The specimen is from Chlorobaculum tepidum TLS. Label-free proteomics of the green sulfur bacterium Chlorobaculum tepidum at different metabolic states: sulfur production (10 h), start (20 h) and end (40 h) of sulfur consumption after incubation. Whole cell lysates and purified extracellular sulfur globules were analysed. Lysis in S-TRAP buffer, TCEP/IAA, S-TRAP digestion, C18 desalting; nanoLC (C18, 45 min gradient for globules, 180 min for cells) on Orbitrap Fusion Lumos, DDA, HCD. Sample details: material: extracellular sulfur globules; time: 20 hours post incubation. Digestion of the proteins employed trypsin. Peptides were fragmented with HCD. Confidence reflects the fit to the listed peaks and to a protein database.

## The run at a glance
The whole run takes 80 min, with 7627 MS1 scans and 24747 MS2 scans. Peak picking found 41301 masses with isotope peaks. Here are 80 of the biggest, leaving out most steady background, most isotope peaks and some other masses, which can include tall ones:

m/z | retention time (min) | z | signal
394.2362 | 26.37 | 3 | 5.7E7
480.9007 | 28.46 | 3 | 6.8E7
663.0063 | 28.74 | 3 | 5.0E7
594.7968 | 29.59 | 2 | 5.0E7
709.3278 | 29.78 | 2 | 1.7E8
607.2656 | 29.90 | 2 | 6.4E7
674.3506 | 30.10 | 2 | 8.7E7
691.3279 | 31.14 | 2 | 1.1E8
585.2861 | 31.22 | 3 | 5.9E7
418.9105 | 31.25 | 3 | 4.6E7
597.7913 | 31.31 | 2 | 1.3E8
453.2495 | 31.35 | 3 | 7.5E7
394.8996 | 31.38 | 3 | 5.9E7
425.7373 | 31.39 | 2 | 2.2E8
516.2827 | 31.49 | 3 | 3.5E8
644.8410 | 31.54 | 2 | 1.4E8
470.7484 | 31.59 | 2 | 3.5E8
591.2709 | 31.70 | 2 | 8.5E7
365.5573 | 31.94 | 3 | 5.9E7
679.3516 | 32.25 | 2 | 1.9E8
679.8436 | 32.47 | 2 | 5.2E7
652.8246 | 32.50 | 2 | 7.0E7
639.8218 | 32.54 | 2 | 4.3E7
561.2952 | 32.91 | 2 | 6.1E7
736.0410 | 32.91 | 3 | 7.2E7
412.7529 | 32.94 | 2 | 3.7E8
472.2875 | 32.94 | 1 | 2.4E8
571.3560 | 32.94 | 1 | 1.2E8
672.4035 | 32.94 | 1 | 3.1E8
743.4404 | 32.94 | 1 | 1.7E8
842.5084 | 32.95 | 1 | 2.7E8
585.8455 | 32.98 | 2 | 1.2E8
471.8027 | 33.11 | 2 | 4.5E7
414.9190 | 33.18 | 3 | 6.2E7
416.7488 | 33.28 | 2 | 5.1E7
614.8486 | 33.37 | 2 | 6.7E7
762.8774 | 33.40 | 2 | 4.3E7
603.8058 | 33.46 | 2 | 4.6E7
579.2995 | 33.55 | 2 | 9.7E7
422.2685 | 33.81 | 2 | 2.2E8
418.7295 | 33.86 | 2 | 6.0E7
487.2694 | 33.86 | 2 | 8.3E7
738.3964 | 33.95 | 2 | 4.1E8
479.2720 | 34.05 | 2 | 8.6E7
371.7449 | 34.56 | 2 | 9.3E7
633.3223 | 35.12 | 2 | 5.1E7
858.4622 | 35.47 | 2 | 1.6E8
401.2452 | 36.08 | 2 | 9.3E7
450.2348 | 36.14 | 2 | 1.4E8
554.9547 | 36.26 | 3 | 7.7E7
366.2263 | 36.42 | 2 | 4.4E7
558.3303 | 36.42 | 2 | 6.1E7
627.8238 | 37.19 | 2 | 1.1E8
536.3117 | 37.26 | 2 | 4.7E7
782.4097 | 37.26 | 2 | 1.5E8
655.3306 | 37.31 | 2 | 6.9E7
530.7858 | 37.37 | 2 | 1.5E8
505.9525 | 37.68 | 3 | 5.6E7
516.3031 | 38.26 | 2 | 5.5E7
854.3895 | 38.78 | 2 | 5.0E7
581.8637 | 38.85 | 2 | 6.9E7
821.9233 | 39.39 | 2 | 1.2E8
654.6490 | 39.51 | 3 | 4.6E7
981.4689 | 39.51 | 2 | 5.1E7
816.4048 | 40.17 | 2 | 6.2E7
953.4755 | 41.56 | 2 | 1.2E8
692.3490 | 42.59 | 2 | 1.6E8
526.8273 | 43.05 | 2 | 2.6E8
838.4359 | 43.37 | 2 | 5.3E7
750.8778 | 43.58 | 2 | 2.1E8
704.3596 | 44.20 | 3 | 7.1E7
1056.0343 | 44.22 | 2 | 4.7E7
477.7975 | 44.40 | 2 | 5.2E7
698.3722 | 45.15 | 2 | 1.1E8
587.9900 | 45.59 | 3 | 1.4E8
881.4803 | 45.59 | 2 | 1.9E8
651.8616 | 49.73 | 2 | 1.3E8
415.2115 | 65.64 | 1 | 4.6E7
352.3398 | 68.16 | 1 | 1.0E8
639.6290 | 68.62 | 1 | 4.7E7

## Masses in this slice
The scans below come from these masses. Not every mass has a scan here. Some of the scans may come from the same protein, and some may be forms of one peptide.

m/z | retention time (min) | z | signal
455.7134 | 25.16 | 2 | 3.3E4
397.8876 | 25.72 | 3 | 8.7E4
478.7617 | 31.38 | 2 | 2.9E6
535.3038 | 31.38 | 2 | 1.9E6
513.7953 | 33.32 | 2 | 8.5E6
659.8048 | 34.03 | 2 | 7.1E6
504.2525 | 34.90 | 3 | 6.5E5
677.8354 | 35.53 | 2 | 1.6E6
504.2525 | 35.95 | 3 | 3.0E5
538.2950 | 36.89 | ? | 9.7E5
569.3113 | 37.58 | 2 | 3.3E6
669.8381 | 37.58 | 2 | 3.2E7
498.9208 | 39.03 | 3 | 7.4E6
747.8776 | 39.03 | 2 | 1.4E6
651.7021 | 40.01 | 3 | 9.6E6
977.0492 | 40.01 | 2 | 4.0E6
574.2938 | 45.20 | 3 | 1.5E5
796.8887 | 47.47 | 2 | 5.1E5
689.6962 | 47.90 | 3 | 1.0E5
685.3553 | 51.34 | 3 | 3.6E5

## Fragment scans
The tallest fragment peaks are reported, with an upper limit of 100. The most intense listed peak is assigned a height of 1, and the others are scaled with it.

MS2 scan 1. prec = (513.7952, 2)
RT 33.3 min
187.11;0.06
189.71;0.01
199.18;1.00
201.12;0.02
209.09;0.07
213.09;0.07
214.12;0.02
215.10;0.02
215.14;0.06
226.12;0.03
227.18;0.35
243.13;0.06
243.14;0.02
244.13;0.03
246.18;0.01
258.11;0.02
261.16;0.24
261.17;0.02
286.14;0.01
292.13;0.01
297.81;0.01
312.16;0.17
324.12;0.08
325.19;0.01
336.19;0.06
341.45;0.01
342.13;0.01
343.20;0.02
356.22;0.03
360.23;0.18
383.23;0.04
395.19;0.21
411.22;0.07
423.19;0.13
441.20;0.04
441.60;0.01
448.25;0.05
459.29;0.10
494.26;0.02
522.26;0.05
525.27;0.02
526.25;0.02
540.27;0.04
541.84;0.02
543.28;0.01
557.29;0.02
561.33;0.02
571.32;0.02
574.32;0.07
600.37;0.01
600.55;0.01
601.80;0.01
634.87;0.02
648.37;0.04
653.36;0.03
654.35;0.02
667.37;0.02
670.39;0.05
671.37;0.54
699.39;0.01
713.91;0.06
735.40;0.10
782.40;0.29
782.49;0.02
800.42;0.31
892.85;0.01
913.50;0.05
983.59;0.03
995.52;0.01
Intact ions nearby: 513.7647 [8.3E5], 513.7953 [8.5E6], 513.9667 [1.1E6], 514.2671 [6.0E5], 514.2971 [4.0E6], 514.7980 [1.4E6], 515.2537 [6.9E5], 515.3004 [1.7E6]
Peak labels: 261.16 [y2 +NK], 360.23 [y3 +V], 459.29 [y4 +V], 574.32 [y5 +D], 671.37 [y6 +P], 336.19 [y6^2], 800.42 [y7 +E], 913.50 [y8 +I], 227.18 [b2 +LI], 356.22 [b3 +E], 667.37 [b6 +PDV], 243.14 [y2-H2O], 244.13 [y2-NH3], 343.20 [y3-NH3], 557.29 [y5-NH3], 653.36 [y6-H2O], 654.35 [y6-NH3], 782.40 [y7-H2O], 448.25 [y8-H2O^2], 199.18 [a2], 187.11 [DV-CO internal], 213.09 [PD internal], 214.12 [VN internal], 215.10 [DV internal], 215.14 [IE-CO internal], 243.13 [IE internal], 312.16 [PDV internal], 324.12 [EPD-H2O internal], 342.13 [EPD internal], 411.22 [PDVV internal], 441.20 [EPDV internal], 525.27 [PDVVN internal]
Suggested sequence: LIEPDVVNK
Probability: 0.99
Protein: Uncharacterized protein (CT1900, Q8KB89)
Probable second peptide in the scan: SGFSSISVSR, charge 2, m/z 513.76; its peaks: 292.13 [b3], 561.33 [y5], 648.37 [y6], 735.40 [y7]

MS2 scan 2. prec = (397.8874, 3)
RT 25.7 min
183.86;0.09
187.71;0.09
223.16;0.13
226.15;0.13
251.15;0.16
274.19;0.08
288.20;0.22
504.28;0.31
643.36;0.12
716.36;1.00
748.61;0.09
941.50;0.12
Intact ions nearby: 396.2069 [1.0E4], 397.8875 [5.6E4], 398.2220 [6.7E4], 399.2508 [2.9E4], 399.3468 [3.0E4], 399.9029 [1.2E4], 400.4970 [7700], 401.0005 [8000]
Peak labels: 288.20 [y2 +LR], 504.28 [y4 +SE], 716.36 [y6 +PD], 941.50 [y8 +PK], 251.15 [b2 +IH], 223.16 [a2], 226.15 [PK internal]
Suggested sequence: IHPKPDSELR
Probability: 0.90
Protein: Uncharacterized protein (CT1900, Q8KB89)

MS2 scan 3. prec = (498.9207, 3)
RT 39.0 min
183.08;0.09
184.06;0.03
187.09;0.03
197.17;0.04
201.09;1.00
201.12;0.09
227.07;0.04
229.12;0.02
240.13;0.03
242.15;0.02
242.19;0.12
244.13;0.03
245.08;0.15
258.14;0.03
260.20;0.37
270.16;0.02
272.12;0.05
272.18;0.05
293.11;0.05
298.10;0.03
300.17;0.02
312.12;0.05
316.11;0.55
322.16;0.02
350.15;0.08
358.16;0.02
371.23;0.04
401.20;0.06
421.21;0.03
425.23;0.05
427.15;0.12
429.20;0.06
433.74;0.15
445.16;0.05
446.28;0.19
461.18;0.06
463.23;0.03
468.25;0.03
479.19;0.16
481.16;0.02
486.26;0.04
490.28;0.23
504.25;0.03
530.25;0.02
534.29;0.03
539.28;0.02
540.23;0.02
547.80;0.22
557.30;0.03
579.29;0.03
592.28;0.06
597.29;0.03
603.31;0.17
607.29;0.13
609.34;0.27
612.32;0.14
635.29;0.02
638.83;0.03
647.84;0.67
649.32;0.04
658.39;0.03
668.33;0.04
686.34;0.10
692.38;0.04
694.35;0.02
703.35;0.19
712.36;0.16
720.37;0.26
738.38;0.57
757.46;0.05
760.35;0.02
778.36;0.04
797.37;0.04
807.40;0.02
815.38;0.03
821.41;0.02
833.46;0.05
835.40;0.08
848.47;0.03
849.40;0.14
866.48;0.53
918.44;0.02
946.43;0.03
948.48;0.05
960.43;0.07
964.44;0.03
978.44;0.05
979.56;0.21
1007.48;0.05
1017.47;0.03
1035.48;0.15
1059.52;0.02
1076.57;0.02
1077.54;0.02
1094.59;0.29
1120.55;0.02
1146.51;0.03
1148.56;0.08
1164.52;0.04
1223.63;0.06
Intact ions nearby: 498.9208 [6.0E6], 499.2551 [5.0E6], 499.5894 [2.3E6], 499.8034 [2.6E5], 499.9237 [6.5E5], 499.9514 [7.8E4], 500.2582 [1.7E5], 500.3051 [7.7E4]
Peak labels: 260.20 [y2 +LK], 446.28 [y3 +W], 609.34 [y4 +Y], 738.38 [y5 +E], 866.48 [y6 +K], 433.74 [y6^2], 979.56 [y7 +L], 490.28 [y7^2], 1094.59 [y8 +D], 547.80 [y8^2], 1223.63 [y9 +E], 612.32 [y9^2], 647.84 [y10^2 +A], 712.36 [y11^2 +E], 201.09 [b2 +AE], 272.12 [b3 +A], 242.19 [y2-H2O], 720.37 [y5-H2O], 848.47 [y6-H2O], 425.23 [y6-NH3^2], 1076.57 [y8-H2O], 539.28 [y8-NH3^2], 603.31 [y9-H2O^2], 638.83 [y10-H2O^2], 703.35 [y11-H2O^2], 183.08 [b2-H2O], 244.13 [a3], 201.12 [DL-CO internal], 227.07 [ED-H2O internal], 229.12 [DL internal], 240.13 [KE-H2O internal], 245.08 [ED internal], 258.14 [KE internal], 272.18 [WL-CO internal], 293.11 [EY internal], 298.10 [AED-H2O internal], 300.17 [WL internal], 316.11 [AED internal], 322.16 [YW-CO internal], 350.15 [YW internal], 358.16 [EDL internal], 371.23 [LKE internal], 421.21 [KEY internal], 429.20 [AEDL internal], 445.16 [EAED internal], 461.18 [EYW-H2O internal], 463.23 [YWL internal], 479.19 [EYW internal], 486.26 [EDLK internal], 534.29 [LKEY internal], 592.28 [EYWL internal], 607.29 [KEYW internal]
Suggested sequence: AEAEDLKEYWLK
Probability: 0.99
Protein: Uncharacterized protein (CT1900, Q8KB89)

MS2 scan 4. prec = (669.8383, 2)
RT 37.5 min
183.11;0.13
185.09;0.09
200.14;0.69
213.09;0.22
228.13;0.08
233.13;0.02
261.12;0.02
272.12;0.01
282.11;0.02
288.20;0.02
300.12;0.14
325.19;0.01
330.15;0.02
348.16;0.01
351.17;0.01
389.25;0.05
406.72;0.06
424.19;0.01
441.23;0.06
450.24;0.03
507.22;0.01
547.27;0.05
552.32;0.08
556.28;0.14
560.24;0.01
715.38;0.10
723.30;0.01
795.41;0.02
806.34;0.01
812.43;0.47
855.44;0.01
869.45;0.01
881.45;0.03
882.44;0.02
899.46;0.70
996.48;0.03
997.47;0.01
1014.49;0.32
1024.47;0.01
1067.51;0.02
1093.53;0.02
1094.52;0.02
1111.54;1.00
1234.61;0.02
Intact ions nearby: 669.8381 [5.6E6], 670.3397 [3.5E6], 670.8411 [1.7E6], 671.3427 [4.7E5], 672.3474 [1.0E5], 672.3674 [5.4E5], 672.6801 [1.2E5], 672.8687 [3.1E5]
Peak labels: 288.20 [y2 +IR], 389.25 [y3 +T], 552.32 [y4 +Y], 715.38 [y5 +Y], 812.43 [y6 +P], 406.72 [y6^2], 899.46 [y7 +S], 450.24 [y7^2], 1014.49 [y8 +D], 1111.54 [y9 +P], 556.28 [y9^2], 228.13 [b2 +NL], 325.19 [b3 +P], 795.41 [y6-NH3], 881.45 [y7-H2O], 882.44 [y7-NH3], 441.23 [y7-H2O^2], 996.48 [y8-H2O], 997.47 [y8-NH3], 1093.53 [y9-H2O], 1094.52 [y9-NH3], 547.27 [y9-H2O^2], 200.14 [a2], 185.09 [SP internal], 213.09 [PD internal], 233.13 [PY-CO internal], 261.12 [PY internal], 282.11 [PDS-H2O internal], 300.12 [PDS internal], 330.15 [SPY-H2O internal], 348.16 [SPY internal], 424.19 [PYY internal], 560.24 [PDSPY internal], 723.30 [PDSPYY internal]
Suggested sequence: NLPDSPYYTIR
Probability: 0.99
Protein: Uncharacterized protein (CT1900, Q8KB89)

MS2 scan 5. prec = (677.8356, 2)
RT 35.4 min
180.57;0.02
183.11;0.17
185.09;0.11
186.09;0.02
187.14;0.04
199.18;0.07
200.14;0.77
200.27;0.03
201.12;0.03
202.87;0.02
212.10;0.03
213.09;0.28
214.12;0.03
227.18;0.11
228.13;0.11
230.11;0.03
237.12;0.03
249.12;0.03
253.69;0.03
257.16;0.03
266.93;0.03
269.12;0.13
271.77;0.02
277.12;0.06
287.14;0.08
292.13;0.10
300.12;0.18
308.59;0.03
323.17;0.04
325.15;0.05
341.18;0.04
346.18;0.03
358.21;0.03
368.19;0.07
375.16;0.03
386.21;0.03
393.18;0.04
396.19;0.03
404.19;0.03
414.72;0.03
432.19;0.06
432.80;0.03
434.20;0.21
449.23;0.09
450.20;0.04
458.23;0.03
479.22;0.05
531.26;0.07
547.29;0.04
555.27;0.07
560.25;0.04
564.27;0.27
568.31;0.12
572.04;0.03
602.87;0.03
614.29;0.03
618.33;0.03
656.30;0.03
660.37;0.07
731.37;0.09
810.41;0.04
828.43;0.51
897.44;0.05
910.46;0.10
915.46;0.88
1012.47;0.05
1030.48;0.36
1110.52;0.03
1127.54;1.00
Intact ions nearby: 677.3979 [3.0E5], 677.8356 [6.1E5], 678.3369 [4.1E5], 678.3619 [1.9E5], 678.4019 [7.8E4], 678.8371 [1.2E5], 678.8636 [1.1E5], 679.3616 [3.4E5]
Peak labels: none
Suggested sequence: no reliable match

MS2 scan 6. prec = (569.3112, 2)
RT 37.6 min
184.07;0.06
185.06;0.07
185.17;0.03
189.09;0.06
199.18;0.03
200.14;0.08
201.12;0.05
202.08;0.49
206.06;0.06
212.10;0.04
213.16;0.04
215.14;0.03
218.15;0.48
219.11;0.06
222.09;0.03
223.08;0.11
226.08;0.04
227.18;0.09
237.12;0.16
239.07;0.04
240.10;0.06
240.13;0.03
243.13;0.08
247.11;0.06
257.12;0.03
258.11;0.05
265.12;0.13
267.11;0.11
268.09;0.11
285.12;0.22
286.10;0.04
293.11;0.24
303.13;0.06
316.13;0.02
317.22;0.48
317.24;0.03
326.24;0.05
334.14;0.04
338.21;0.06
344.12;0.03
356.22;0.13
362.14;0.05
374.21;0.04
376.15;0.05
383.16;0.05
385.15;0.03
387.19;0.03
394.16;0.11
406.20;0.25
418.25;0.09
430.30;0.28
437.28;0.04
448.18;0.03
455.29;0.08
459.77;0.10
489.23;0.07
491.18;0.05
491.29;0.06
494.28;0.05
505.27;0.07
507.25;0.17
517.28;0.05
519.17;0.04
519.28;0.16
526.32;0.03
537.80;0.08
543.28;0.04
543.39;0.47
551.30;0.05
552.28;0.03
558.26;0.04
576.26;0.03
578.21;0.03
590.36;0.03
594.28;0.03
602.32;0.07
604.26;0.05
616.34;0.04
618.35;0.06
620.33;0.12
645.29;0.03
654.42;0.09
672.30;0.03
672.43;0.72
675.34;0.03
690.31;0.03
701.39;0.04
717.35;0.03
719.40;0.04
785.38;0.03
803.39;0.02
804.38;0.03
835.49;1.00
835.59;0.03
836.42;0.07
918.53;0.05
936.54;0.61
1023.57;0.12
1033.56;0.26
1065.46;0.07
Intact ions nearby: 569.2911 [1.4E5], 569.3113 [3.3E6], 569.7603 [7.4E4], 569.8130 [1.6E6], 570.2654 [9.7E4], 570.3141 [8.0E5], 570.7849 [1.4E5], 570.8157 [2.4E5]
Peak labels: 218.15 [y2 +AK], 317.22 [y3 +V], 430.30 [y4 +L], 543.39 [y5 +L], 672.43 [y6 +E], 835.49 [y7 +Y], 418.25 [y7^2], 936.54 [y8 +T], 1023.57 [y9 +S], 202.08 [b2 +NS], 303.13 [b3 +T], 200.14 [y2-H2O], 201.12 [y2-NH3], 654.42 [y6-H2O], 918.53 [y8-H2O], 459.77 [y8-H2O^2], 184.07 [b2-H2O], 185.06 [b2-NH3], 285.12 [b3-H2O], 286.10 [b3-NH3], 448.18 [b4-H2O], 578.21 [b5-NH3], 690.31 [b6-H2O], 803.39 [b7-H2O], 804.38 [b7-NH3], 185.17 [LV-CO internal], 189.09 [ST internal], 199.18 [LL-CO internal], 213.16 [LV internal], 215.14 [EL-CO internal], 227.18 [LL internal], 237.12 [TY-CO internal], 243.13 [EL internal], 247.11 [TY-H2O internal], 265.12 [TY internal], 293.11 [YE internal], 326.24 [LLV internal], 338.21 [ELL-H2O internal], 356.22 [ELL internal], 376.15 [TYE-H2O internal], 394.16 [TYE internal], 406.20 [YEL internal], 455.29 [ELLV internal], 507.25 [TYEL internal], 519.28 [YELL internal]
Suggested sequence: NSTYELLVAK
Probability: 0.99
Protein: Uncharacterized protein (CT1900, Q8KB89)

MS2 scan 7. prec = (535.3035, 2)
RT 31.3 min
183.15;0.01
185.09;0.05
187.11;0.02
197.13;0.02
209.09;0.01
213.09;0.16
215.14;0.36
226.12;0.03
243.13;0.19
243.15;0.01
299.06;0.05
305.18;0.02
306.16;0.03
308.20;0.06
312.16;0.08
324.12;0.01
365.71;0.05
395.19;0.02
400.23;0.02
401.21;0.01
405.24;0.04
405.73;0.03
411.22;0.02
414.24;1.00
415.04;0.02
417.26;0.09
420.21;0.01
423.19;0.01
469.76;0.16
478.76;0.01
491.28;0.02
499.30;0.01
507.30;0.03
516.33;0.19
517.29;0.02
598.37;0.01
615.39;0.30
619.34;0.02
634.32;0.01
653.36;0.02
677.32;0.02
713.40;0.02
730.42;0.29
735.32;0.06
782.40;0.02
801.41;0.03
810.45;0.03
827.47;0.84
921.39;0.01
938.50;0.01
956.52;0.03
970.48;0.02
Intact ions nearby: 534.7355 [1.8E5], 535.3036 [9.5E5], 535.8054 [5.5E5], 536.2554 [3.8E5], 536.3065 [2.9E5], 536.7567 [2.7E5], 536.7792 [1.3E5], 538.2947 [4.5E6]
Peak labels: 417.26 [y3 +NKR], 516.33 [y4 +V], 615.39 [y5 +V], 308.20 [y5^2], 730.42 [y6 +D], 365.71 [y6^2], 827.47 [y7 +P], 414.24 [y7^2], 956.52 [y8 +E], 478.76 [y8^2], 243.13 [b2 +IE], 400.23 [y3-NH3], 499.30 [y4-NH3], 598.37 [y5-NH3], 713.40 [y6-NH3], 810.45 [y7-NH3], 405.24 [y7-H2O^2], 405.73 [y7-NH3^2], 938.50 [y8-H2O], 469.76 [y8-H2O^2], 215.14 [a2], 185.09 [PD-CO internal], 213.09 [PD internal], 243.15 [NK internal], 312.16 [PDV internal], 411.22 [PDVV internal], 653.36 [PDVVNK internal]
Suggested sequence: IEPDVVNKR
Probability: 0.99
Protein: Uncharacterized protein (CT1900, Q8KB89)

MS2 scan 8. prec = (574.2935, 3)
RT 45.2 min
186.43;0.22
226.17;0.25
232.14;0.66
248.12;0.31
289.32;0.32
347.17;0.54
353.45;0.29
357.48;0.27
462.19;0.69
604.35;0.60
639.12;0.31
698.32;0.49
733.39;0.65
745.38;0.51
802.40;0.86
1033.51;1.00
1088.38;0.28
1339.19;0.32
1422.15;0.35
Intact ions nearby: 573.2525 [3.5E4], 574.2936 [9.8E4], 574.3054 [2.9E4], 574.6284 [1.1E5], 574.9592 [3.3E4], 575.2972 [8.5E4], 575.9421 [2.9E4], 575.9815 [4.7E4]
Peak labels: 232.14 [y2 +GR], 347.17 [y3 +D], 462.19 [y4 +D], 745.38 [y7 +GIL], 802.40 [y8 +G], 604.35 [b6], 733.39 [b7 +E], 1033.51 [b10 +WGG]
Suggested sequence: KGFTAVEWGGILDDGR
Probability: 0.99
Protein: Uncharacterized protein (CT1900, Q8KB89)

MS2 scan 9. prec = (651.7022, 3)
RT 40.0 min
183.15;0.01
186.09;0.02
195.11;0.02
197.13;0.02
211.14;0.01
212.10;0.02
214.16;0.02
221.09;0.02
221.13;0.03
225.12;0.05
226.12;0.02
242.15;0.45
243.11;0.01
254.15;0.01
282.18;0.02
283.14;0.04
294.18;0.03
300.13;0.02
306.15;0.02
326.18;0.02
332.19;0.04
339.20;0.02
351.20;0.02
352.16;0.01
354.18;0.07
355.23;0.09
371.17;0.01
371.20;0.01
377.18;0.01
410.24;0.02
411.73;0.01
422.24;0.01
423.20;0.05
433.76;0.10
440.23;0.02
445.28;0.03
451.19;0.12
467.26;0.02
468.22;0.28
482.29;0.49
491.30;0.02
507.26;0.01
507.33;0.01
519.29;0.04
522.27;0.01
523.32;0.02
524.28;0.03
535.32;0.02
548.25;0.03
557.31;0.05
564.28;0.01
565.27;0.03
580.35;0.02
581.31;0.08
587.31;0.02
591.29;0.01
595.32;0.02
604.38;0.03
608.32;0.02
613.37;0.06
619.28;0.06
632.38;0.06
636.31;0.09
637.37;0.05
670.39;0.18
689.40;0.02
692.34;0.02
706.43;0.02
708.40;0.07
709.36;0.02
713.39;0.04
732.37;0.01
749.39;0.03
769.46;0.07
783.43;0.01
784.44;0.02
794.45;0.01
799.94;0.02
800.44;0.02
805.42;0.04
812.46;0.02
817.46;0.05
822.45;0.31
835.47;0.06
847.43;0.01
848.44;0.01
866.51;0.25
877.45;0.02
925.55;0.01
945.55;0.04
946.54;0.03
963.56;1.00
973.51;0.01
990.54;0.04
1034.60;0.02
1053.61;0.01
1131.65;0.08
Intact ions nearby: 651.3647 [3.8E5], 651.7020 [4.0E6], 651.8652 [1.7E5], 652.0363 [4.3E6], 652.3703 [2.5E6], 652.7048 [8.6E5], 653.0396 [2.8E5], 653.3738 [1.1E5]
Peak labels: 332.19 [y3 +GQK], 445.28 [y4 +L], 613.37 [y6 +PA], 670.39 [y7 +G], 769.46 [y8 +V], 866.51 [y9 +P], 433.76 [y9^2], 963.56 [y10 +P], 482.29 [y10^2], 1034.60 [y11 +A], 1131.65 [y12 +P], 799.94 [y18^2], 242.15 [b2 +LQ], 355.23 [b3 +I], 523.32 [b5 +PA], 580.35 [b6 +G], 637.37 [b7 +G], 708.40 [b8 +A], 822.45 [b9 +N], 990.54 [b11 +PA], 946.54 [y10-NH3], 225.12 [b2-NH3], 805.42 [b9-NH3], 973.51 [b11-NH3], 214.16 [a2], 794.45 [a9], 183.15 [IP-CO internal], 186.09 [AN internal], 195.11 [PP internal], 197.13 [PV internal], 211.14 [IP internal], 212.10 [NP internal], 226.12 [PAG internal], 243.11 [GAN internal], 254.15 [PVG internal], 282.18 [IPA internal], 283.14 [ANP internal], 294.18 [PPV internal], 300.13 [GGAN internal], 339.20 [QIP internal], 351.20 [PPVG internal], 354.18 [ANPA internal], 410.24 [QIPA internal], 422.24 [PVGPA internal], 467.26 [PALGQ internal], 468.22 [PAGGAN internal], 519.29 [PAPPVG internal], 535.32 [PVGPAL internal], 800.44 [y18^2 iso1]
Suggested sequence: LQIPAGGANPAPPVGPALGQK
Probability: 0.99
Protein: Large ribosomal subunit protein uL11 (rplK, Q8KG19)

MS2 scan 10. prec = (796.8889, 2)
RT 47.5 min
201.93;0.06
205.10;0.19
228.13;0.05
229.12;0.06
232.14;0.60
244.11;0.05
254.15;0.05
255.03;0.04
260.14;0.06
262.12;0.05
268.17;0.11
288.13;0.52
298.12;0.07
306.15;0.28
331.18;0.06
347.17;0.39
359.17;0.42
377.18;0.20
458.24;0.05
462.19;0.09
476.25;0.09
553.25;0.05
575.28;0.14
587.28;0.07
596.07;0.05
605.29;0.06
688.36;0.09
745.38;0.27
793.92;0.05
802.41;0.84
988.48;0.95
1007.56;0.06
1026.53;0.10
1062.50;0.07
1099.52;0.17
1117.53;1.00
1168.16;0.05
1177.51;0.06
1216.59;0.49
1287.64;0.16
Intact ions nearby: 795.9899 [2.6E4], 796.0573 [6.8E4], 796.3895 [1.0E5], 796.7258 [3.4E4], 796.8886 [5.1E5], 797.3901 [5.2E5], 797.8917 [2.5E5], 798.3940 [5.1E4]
Relative to scan 8, the neutral mass is about 128.10 Da lighter. Recurring here: that scan's y2, y3, y4, y7 and y8. Shifted by that mass: scan 8's b6 to 476.25 (b5 here), b7 to 605.29 (b6 here).
Peak labels: 232.14 [y2 +GR], 347.17 [y3 +D], 462.19 [y4 +D], 575.28 [y5 +L], 688.36 [y6 +I], 745.38 [y7 +G], 802.41 [y8 +G], 988.48 [y9 +W], 1117.53 [y10 +E], 1216.59 [y11 +V], 1287.64 [y12 +A], 205.10 [b2 +GF], 306.15 [b3 +T], 377.18 [b4 +A], 476.25 [b5 +V], 605.29 [b6 +E], 1099.52 [y10-H2O], 288.13 [b3-H2O], 359.17 [b4-H2O], 458.24 [b5-H2O], 587.28 [b6-H2O], 228.13 [GGI internal], 229.12 [VE internal], 244.11 [WG internal]
Suggested sequence: GFTAVEWGGILDDGR
Probability: 0.99
Protein: Uncharacterized protein (CT1900, Q8KB89)

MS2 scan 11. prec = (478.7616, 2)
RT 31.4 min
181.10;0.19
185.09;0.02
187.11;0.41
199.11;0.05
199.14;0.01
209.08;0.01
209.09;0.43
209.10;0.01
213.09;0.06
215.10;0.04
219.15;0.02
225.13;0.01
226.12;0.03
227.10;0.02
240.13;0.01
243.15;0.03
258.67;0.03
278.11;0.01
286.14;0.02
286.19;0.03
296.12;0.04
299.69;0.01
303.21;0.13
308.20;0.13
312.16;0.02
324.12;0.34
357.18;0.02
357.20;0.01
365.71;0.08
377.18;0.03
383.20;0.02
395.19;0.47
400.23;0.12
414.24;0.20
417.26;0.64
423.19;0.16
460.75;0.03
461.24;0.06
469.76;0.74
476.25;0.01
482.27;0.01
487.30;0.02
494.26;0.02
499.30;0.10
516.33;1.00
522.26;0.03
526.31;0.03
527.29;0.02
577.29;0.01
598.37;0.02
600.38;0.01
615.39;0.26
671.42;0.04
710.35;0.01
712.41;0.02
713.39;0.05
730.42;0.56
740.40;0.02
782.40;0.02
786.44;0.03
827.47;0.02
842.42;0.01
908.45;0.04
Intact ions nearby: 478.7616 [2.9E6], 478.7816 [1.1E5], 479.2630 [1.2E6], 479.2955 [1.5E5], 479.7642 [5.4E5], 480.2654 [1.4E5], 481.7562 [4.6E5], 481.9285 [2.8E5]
Against scan 7, this peptide measures about 113.08 Da lighter. The two peak together, so the shorter may have broken off the longer in the ion source. The peaks in common include that scan's y3, y4, y5, y5^2, y6, y6^2, y7 and y7^2.
Peak labels: 303.21 [y2 +KR], 417.26 [y3 +N], 516.33 [y4 +V], 258.67 [y4^2], 615.39 [y5 +V], 308.20 [y5^2], 730.42 [y6 +D], 365.71 [y6^2], 827.47 [y7 +P], 414.24 [y7^2], 227.10 [b2 +EP], 782.40 [b7], 286.19 [y2-NH3], 400.23 [y3-NH3], 499.30 [y4-NH3], 598.37 [y5-NH3], 299.69 [y5-NH3^2], 712.41 [y6-H2O], 713.39 [y6-NH3], 357.20 [y6-NH3^2], 209.09 [b2-H2O], 324.12 [b3-H2O], 423.19 [b4-H2O], 522.26 [b5-H2O], 199.11 [a2], 469.76 [prec-H2O^2], 185.09 [PD-CO internal], 187.11 [DV-CO internal], 199.14 [VV internal], 213.09 [PD internal], 215.10 [DV internal], 243.15 [NK internal], 312.16 [PDV internal]
Suggested sequence: EPDVVNKR
Probability: 0.99
Protein: Uncharacterized protein (CT1900, Q8KB89)

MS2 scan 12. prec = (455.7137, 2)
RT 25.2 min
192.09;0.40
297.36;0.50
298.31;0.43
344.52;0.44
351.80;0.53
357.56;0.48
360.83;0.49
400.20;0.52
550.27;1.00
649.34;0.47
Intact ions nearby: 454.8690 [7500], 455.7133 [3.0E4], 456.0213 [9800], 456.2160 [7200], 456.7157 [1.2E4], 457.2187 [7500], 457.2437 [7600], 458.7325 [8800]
Peak labels: 550.27 [y4], 649.34 [y5 +V]
Suggested sequence: M[Oxidation]NVNNFR
Probability: 0.90
Protein: Uncharacterized protein (CT0398, Q8KFC9)

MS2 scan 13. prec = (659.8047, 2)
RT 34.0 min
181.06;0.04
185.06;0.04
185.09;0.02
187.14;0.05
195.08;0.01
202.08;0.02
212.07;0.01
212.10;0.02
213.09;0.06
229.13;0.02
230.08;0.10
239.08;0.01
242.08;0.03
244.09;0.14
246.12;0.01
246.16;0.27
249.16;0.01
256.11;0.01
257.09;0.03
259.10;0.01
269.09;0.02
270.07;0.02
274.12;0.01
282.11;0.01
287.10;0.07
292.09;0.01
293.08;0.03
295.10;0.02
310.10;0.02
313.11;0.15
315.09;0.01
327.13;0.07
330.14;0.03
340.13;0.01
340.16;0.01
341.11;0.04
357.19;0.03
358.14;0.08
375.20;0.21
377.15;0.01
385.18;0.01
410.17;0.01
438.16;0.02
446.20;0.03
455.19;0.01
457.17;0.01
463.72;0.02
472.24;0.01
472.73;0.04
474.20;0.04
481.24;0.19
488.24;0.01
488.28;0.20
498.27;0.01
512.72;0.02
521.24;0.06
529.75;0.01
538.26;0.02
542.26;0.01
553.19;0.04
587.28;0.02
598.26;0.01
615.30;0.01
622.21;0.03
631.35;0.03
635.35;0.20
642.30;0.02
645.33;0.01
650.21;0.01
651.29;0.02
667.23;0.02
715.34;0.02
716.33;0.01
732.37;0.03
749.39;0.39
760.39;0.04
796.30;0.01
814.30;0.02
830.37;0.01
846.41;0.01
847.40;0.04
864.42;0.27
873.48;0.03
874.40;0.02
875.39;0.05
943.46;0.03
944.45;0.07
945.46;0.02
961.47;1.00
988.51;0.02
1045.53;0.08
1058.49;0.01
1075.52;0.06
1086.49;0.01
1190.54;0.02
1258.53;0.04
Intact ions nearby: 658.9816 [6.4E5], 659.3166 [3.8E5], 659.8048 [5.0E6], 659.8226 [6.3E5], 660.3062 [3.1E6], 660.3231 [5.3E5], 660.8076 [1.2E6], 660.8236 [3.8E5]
Peak labels: 246.16 [y2 +AR], 375.20 [y3 +E], 488.28 [y4 +I], 635.35 [y5 +F], 749.39 [y6 +N], 864.42 [y7 +D], 961.47 [y8 +P], 481.24 [y8^2], 1075.52 [y9 +N], 538.26 [y9^2], 1190.54 [y10 +D], 244.09 [b3 +AGD], 358.14 [b4 +N], 455.19 [b5 +P], 229.13 [y2-NH3], 357.19 [y3-H2O], 732.37 [y6-NH3], 846.41 [y7-H2O], 847.40 [y7-NH3], 943.46 [y8-H2O], 944.45 [y8-NH3], 472.24 [y8-H2O^2], 472.73 [y8-NH3^2], 1058.49 [y9-NH3], 529.75 [y9-NH3^2], 340.13 [b4-H2O], 341.11 [b4-NH3], 438.16 [b5-NH3], 553.19 [b6-NH3], 667.23 [b7-NH3], 814.30 [b8-NH3], 330.14 [a4], 651.29 [prec-NH3^2], 185.09 [PD-CO internal], 202.08 [DN-CO internal], 212.10 [NP internal], 213.09 [PD internal], 230.08 [DN internal], 287.10 [GDN internal], 327.13 [DNP internal], 377.15 [DNF internal], 474.20 [PDNF internal], 587.28 [PDNFI internal], 716.33 [PDNFIE internal]
Suggested sequence: AGDNPDNFIEAR
Probability: 0.99
Protein: Uncharacterized protein (CT1900, Q8KB89)

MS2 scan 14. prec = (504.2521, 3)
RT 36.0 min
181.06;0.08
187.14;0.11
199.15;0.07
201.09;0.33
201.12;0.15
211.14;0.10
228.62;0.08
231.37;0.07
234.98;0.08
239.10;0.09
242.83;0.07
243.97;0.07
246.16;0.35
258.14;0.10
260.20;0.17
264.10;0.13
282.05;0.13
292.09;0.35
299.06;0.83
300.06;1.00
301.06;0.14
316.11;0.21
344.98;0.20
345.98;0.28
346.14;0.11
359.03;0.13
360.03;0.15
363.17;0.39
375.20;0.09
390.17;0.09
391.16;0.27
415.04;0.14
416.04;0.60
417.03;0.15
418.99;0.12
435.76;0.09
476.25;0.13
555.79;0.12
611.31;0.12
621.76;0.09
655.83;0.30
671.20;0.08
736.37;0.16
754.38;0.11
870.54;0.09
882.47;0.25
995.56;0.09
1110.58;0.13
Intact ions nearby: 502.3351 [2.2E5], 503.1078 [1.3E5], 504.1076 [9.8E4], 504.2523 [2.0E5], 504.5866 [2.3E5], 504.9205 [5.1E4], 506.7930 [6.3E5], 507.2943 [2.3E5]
Relative to scan 3, this peptide measures about 15.99 Da heavier. The peaks in common include scan 3's b2 and y2. Shifted by that mass, divided by the ion's charge: scan 3's y5 to 754.38, y6 to 882.47, y7 to 995.56, y8 to 1110.58, y8^2 to 555.79.
Peak labels: 260.20 [y2 +LK], 754.38 [y5 +EYW[Oxidation]], 882.47 [y6 +K], 995.56 [y7 +L], 1110.58 [y8 +D], 555.79 [y8^2], 655.83 [y10^2 +AE], 201.09 [b2 +AE], 736.37 [y5-H2O], 611.31 [y9-H2O^2]
Suggested sequence: AEAEDLKEYW[Oxidation]LK
Probability: 0.70
Next best: another sequence or form (0.30)
Protein: Uncharacterized protein (CT1900, Q8KB89), if the peptide is right

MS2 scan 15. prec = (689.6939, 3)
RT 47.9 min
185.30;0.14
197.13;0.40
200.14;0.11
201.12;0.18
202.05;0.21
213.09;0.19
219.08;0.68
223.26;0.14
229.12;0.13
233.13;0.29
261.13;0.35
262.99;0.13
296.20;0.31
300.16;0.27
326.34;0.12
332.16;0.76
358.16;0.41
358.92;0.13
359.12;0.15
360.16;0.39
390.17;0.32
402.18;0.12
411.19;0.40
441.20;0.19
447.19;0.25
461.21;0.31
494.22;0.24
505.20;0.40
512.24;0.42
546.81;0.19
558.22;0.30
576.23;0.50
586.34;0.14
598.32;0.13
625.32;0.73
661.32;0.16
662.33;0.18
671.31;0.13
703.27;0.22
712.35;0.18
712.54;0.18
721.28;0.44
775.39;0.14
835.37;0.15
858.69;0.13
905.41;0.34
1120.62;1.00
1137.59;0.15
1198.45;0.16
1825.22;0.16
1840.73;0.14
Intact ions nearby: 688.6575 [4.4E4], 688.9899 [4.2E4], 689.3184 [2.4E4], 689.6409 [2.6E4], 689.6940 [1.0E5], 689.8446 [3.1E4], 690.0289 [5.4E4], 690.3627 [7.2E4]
Peak labels: 512.24 [y4], 712.35 [y6 +TV], 1120.62 [y10], 721.28 [b7], 494.22 [y4-H2O], 213.09 [b2-NH3], 703.27 [b7-H2O]
Suggested sequence: TQSEAGM[Oxidation]IIPVVITVYSDK
Probability: 0.60
Next best: another sequence or form (0.40)
Protein: Large ribosomal subunit protein uL11 (rplK, Q8KG19), if the peptide is right

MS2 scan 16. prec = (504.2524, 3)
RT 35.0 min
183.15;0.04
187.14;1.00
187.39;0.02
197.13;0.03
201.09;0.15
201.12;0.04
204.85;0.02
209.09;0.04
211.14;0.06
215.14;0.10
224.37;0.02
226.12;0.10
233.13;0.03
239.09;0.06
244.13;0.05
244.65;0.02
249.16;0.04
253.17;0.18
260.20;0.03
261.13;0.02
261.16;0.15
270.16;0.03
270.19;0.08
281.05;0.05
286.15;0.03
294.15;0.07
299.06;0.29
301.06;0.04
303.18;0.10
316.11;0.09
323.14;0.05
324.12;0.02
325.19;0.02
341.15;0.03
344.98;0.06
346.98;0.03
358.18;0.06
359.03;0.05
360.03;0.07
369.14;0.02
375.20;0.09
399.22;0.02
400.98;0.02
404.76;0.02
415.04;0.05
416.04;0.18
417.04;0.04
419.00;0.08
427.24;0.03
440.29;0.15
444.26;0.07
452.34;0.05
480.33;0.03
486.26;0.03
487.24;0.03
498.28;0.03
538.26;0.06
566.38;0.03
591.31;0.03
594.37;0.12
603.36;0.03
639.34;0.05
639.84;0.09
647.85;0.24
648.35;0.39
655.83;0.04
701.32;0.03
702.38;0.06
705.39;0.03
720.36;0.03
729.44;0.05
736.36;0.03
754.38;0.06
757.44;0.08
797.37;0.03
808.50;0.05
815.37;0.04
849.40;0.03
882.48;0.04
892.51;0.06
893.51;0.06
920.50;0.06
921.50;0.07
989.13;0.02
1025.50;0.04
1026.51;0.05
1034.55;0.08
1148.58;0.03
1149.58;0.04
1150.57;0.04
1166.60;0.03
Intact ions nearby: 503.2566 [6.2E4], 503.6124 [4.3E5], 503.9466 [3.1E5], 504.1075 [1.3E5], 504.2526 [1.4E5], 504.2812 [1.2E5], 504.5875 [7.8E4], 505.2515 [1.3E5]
Peak labels: 260.20 [y2 +LK], 754.38 [y5 +EYW[Oxidation]], 882.48 [y6 +K], 498.28 [y7^2 +L], 655.83 [y10^2 +AED], 720.36 [y11^2 +E], 201.09 [b2 +AE], 444.26 [y3-H2O], 736.36 [y5-H2O], 244.13 [a3]
Suggested sequence: AEAEDLKEYW[Oxidation]LK
Probability: 0.40
Next best: another sequence or form (0.60)
Protein: Uncharacterized protein (CT1900, Q8KB89), if the peptide is right

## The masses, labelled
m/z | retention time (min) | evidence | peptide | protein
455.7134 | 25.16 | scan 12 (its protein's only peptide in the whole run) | M[Oxidation]NVNNFR | Uncharacterized protein (Q8KFC9) (rests on one peptide)
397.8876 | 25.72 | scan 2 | IHPKPDSELR | Uncharacterized protein (Q8KB89)
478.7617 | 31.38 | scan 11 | EPDVVNKR | Uncharacterized protein (Q8KB89)
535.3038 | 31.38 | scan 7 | IEPDVVNKR | Uncharacterized protein (Q8KB89)
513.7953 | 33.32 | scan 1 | LIEPDVVNK | Uncharacterized protein (Q8KB89)
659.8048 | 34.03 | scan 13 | AGDNPDNFIEAR | Uncharacterized protein (Q8KB89)
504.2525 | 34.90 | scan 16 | AEAEDLKEYW[Oxidation]LK (only a guess) | Uncharacterized protein (Q8KB89), if the peptide is right
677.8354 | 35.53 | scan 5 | unlabelled | -
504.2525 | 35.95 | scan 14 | AEAEDLKEYW[Oxidation]LK (uncertain) | Uncharacterized protein (Q8KB89), if the peptide is right
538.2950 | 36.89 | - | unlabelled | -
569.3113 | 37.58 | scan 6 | NSTYELLVAK | Uncharacterized protein (Q8KB89)
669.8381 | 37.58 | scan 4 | NLPDSPYYTIR | Uncharacterized protein (Q8KB89)
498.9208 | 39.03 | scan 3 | AEAEDLKEYWLK | Uncharacterized protein (Q8KB89)
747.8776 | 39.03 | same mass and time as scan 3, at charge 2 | AEAEDLKEYWLK | Uncharacterized protein (Q8KB89)
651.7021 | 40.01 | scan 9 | LQIPAGGANPAPPVGPALGQK | rplK
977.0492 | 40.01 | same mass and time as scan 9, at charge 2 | LQIPAGGANPAPPVGPALGQK | rplK
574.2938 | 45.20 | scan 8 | KGFTAVEWGGILDDGR | Uncharacterized protein (Q8KB89)
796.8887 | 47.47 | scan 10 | GFTAVEWGGILDDGR | Uncharacterized protein (Q8KB89)
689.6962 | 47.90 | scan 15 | TQSEAGM[Oxidation]IIPVVITVYSDK (uncertain) | rplK, if the peptide is right
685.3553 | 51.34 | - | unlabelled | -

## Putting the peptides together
- Scans 1, 2, 3, 4, 6, 7, 8, 10, 11 and 13: 10 peptides of Uncharacterized protein (CT1900, Q8KB89). These scans cover residues 49-58, 70-81, 289-321, 326-335 and 360-375 of its 381 residues. Scans 14 and 16 may belong here too.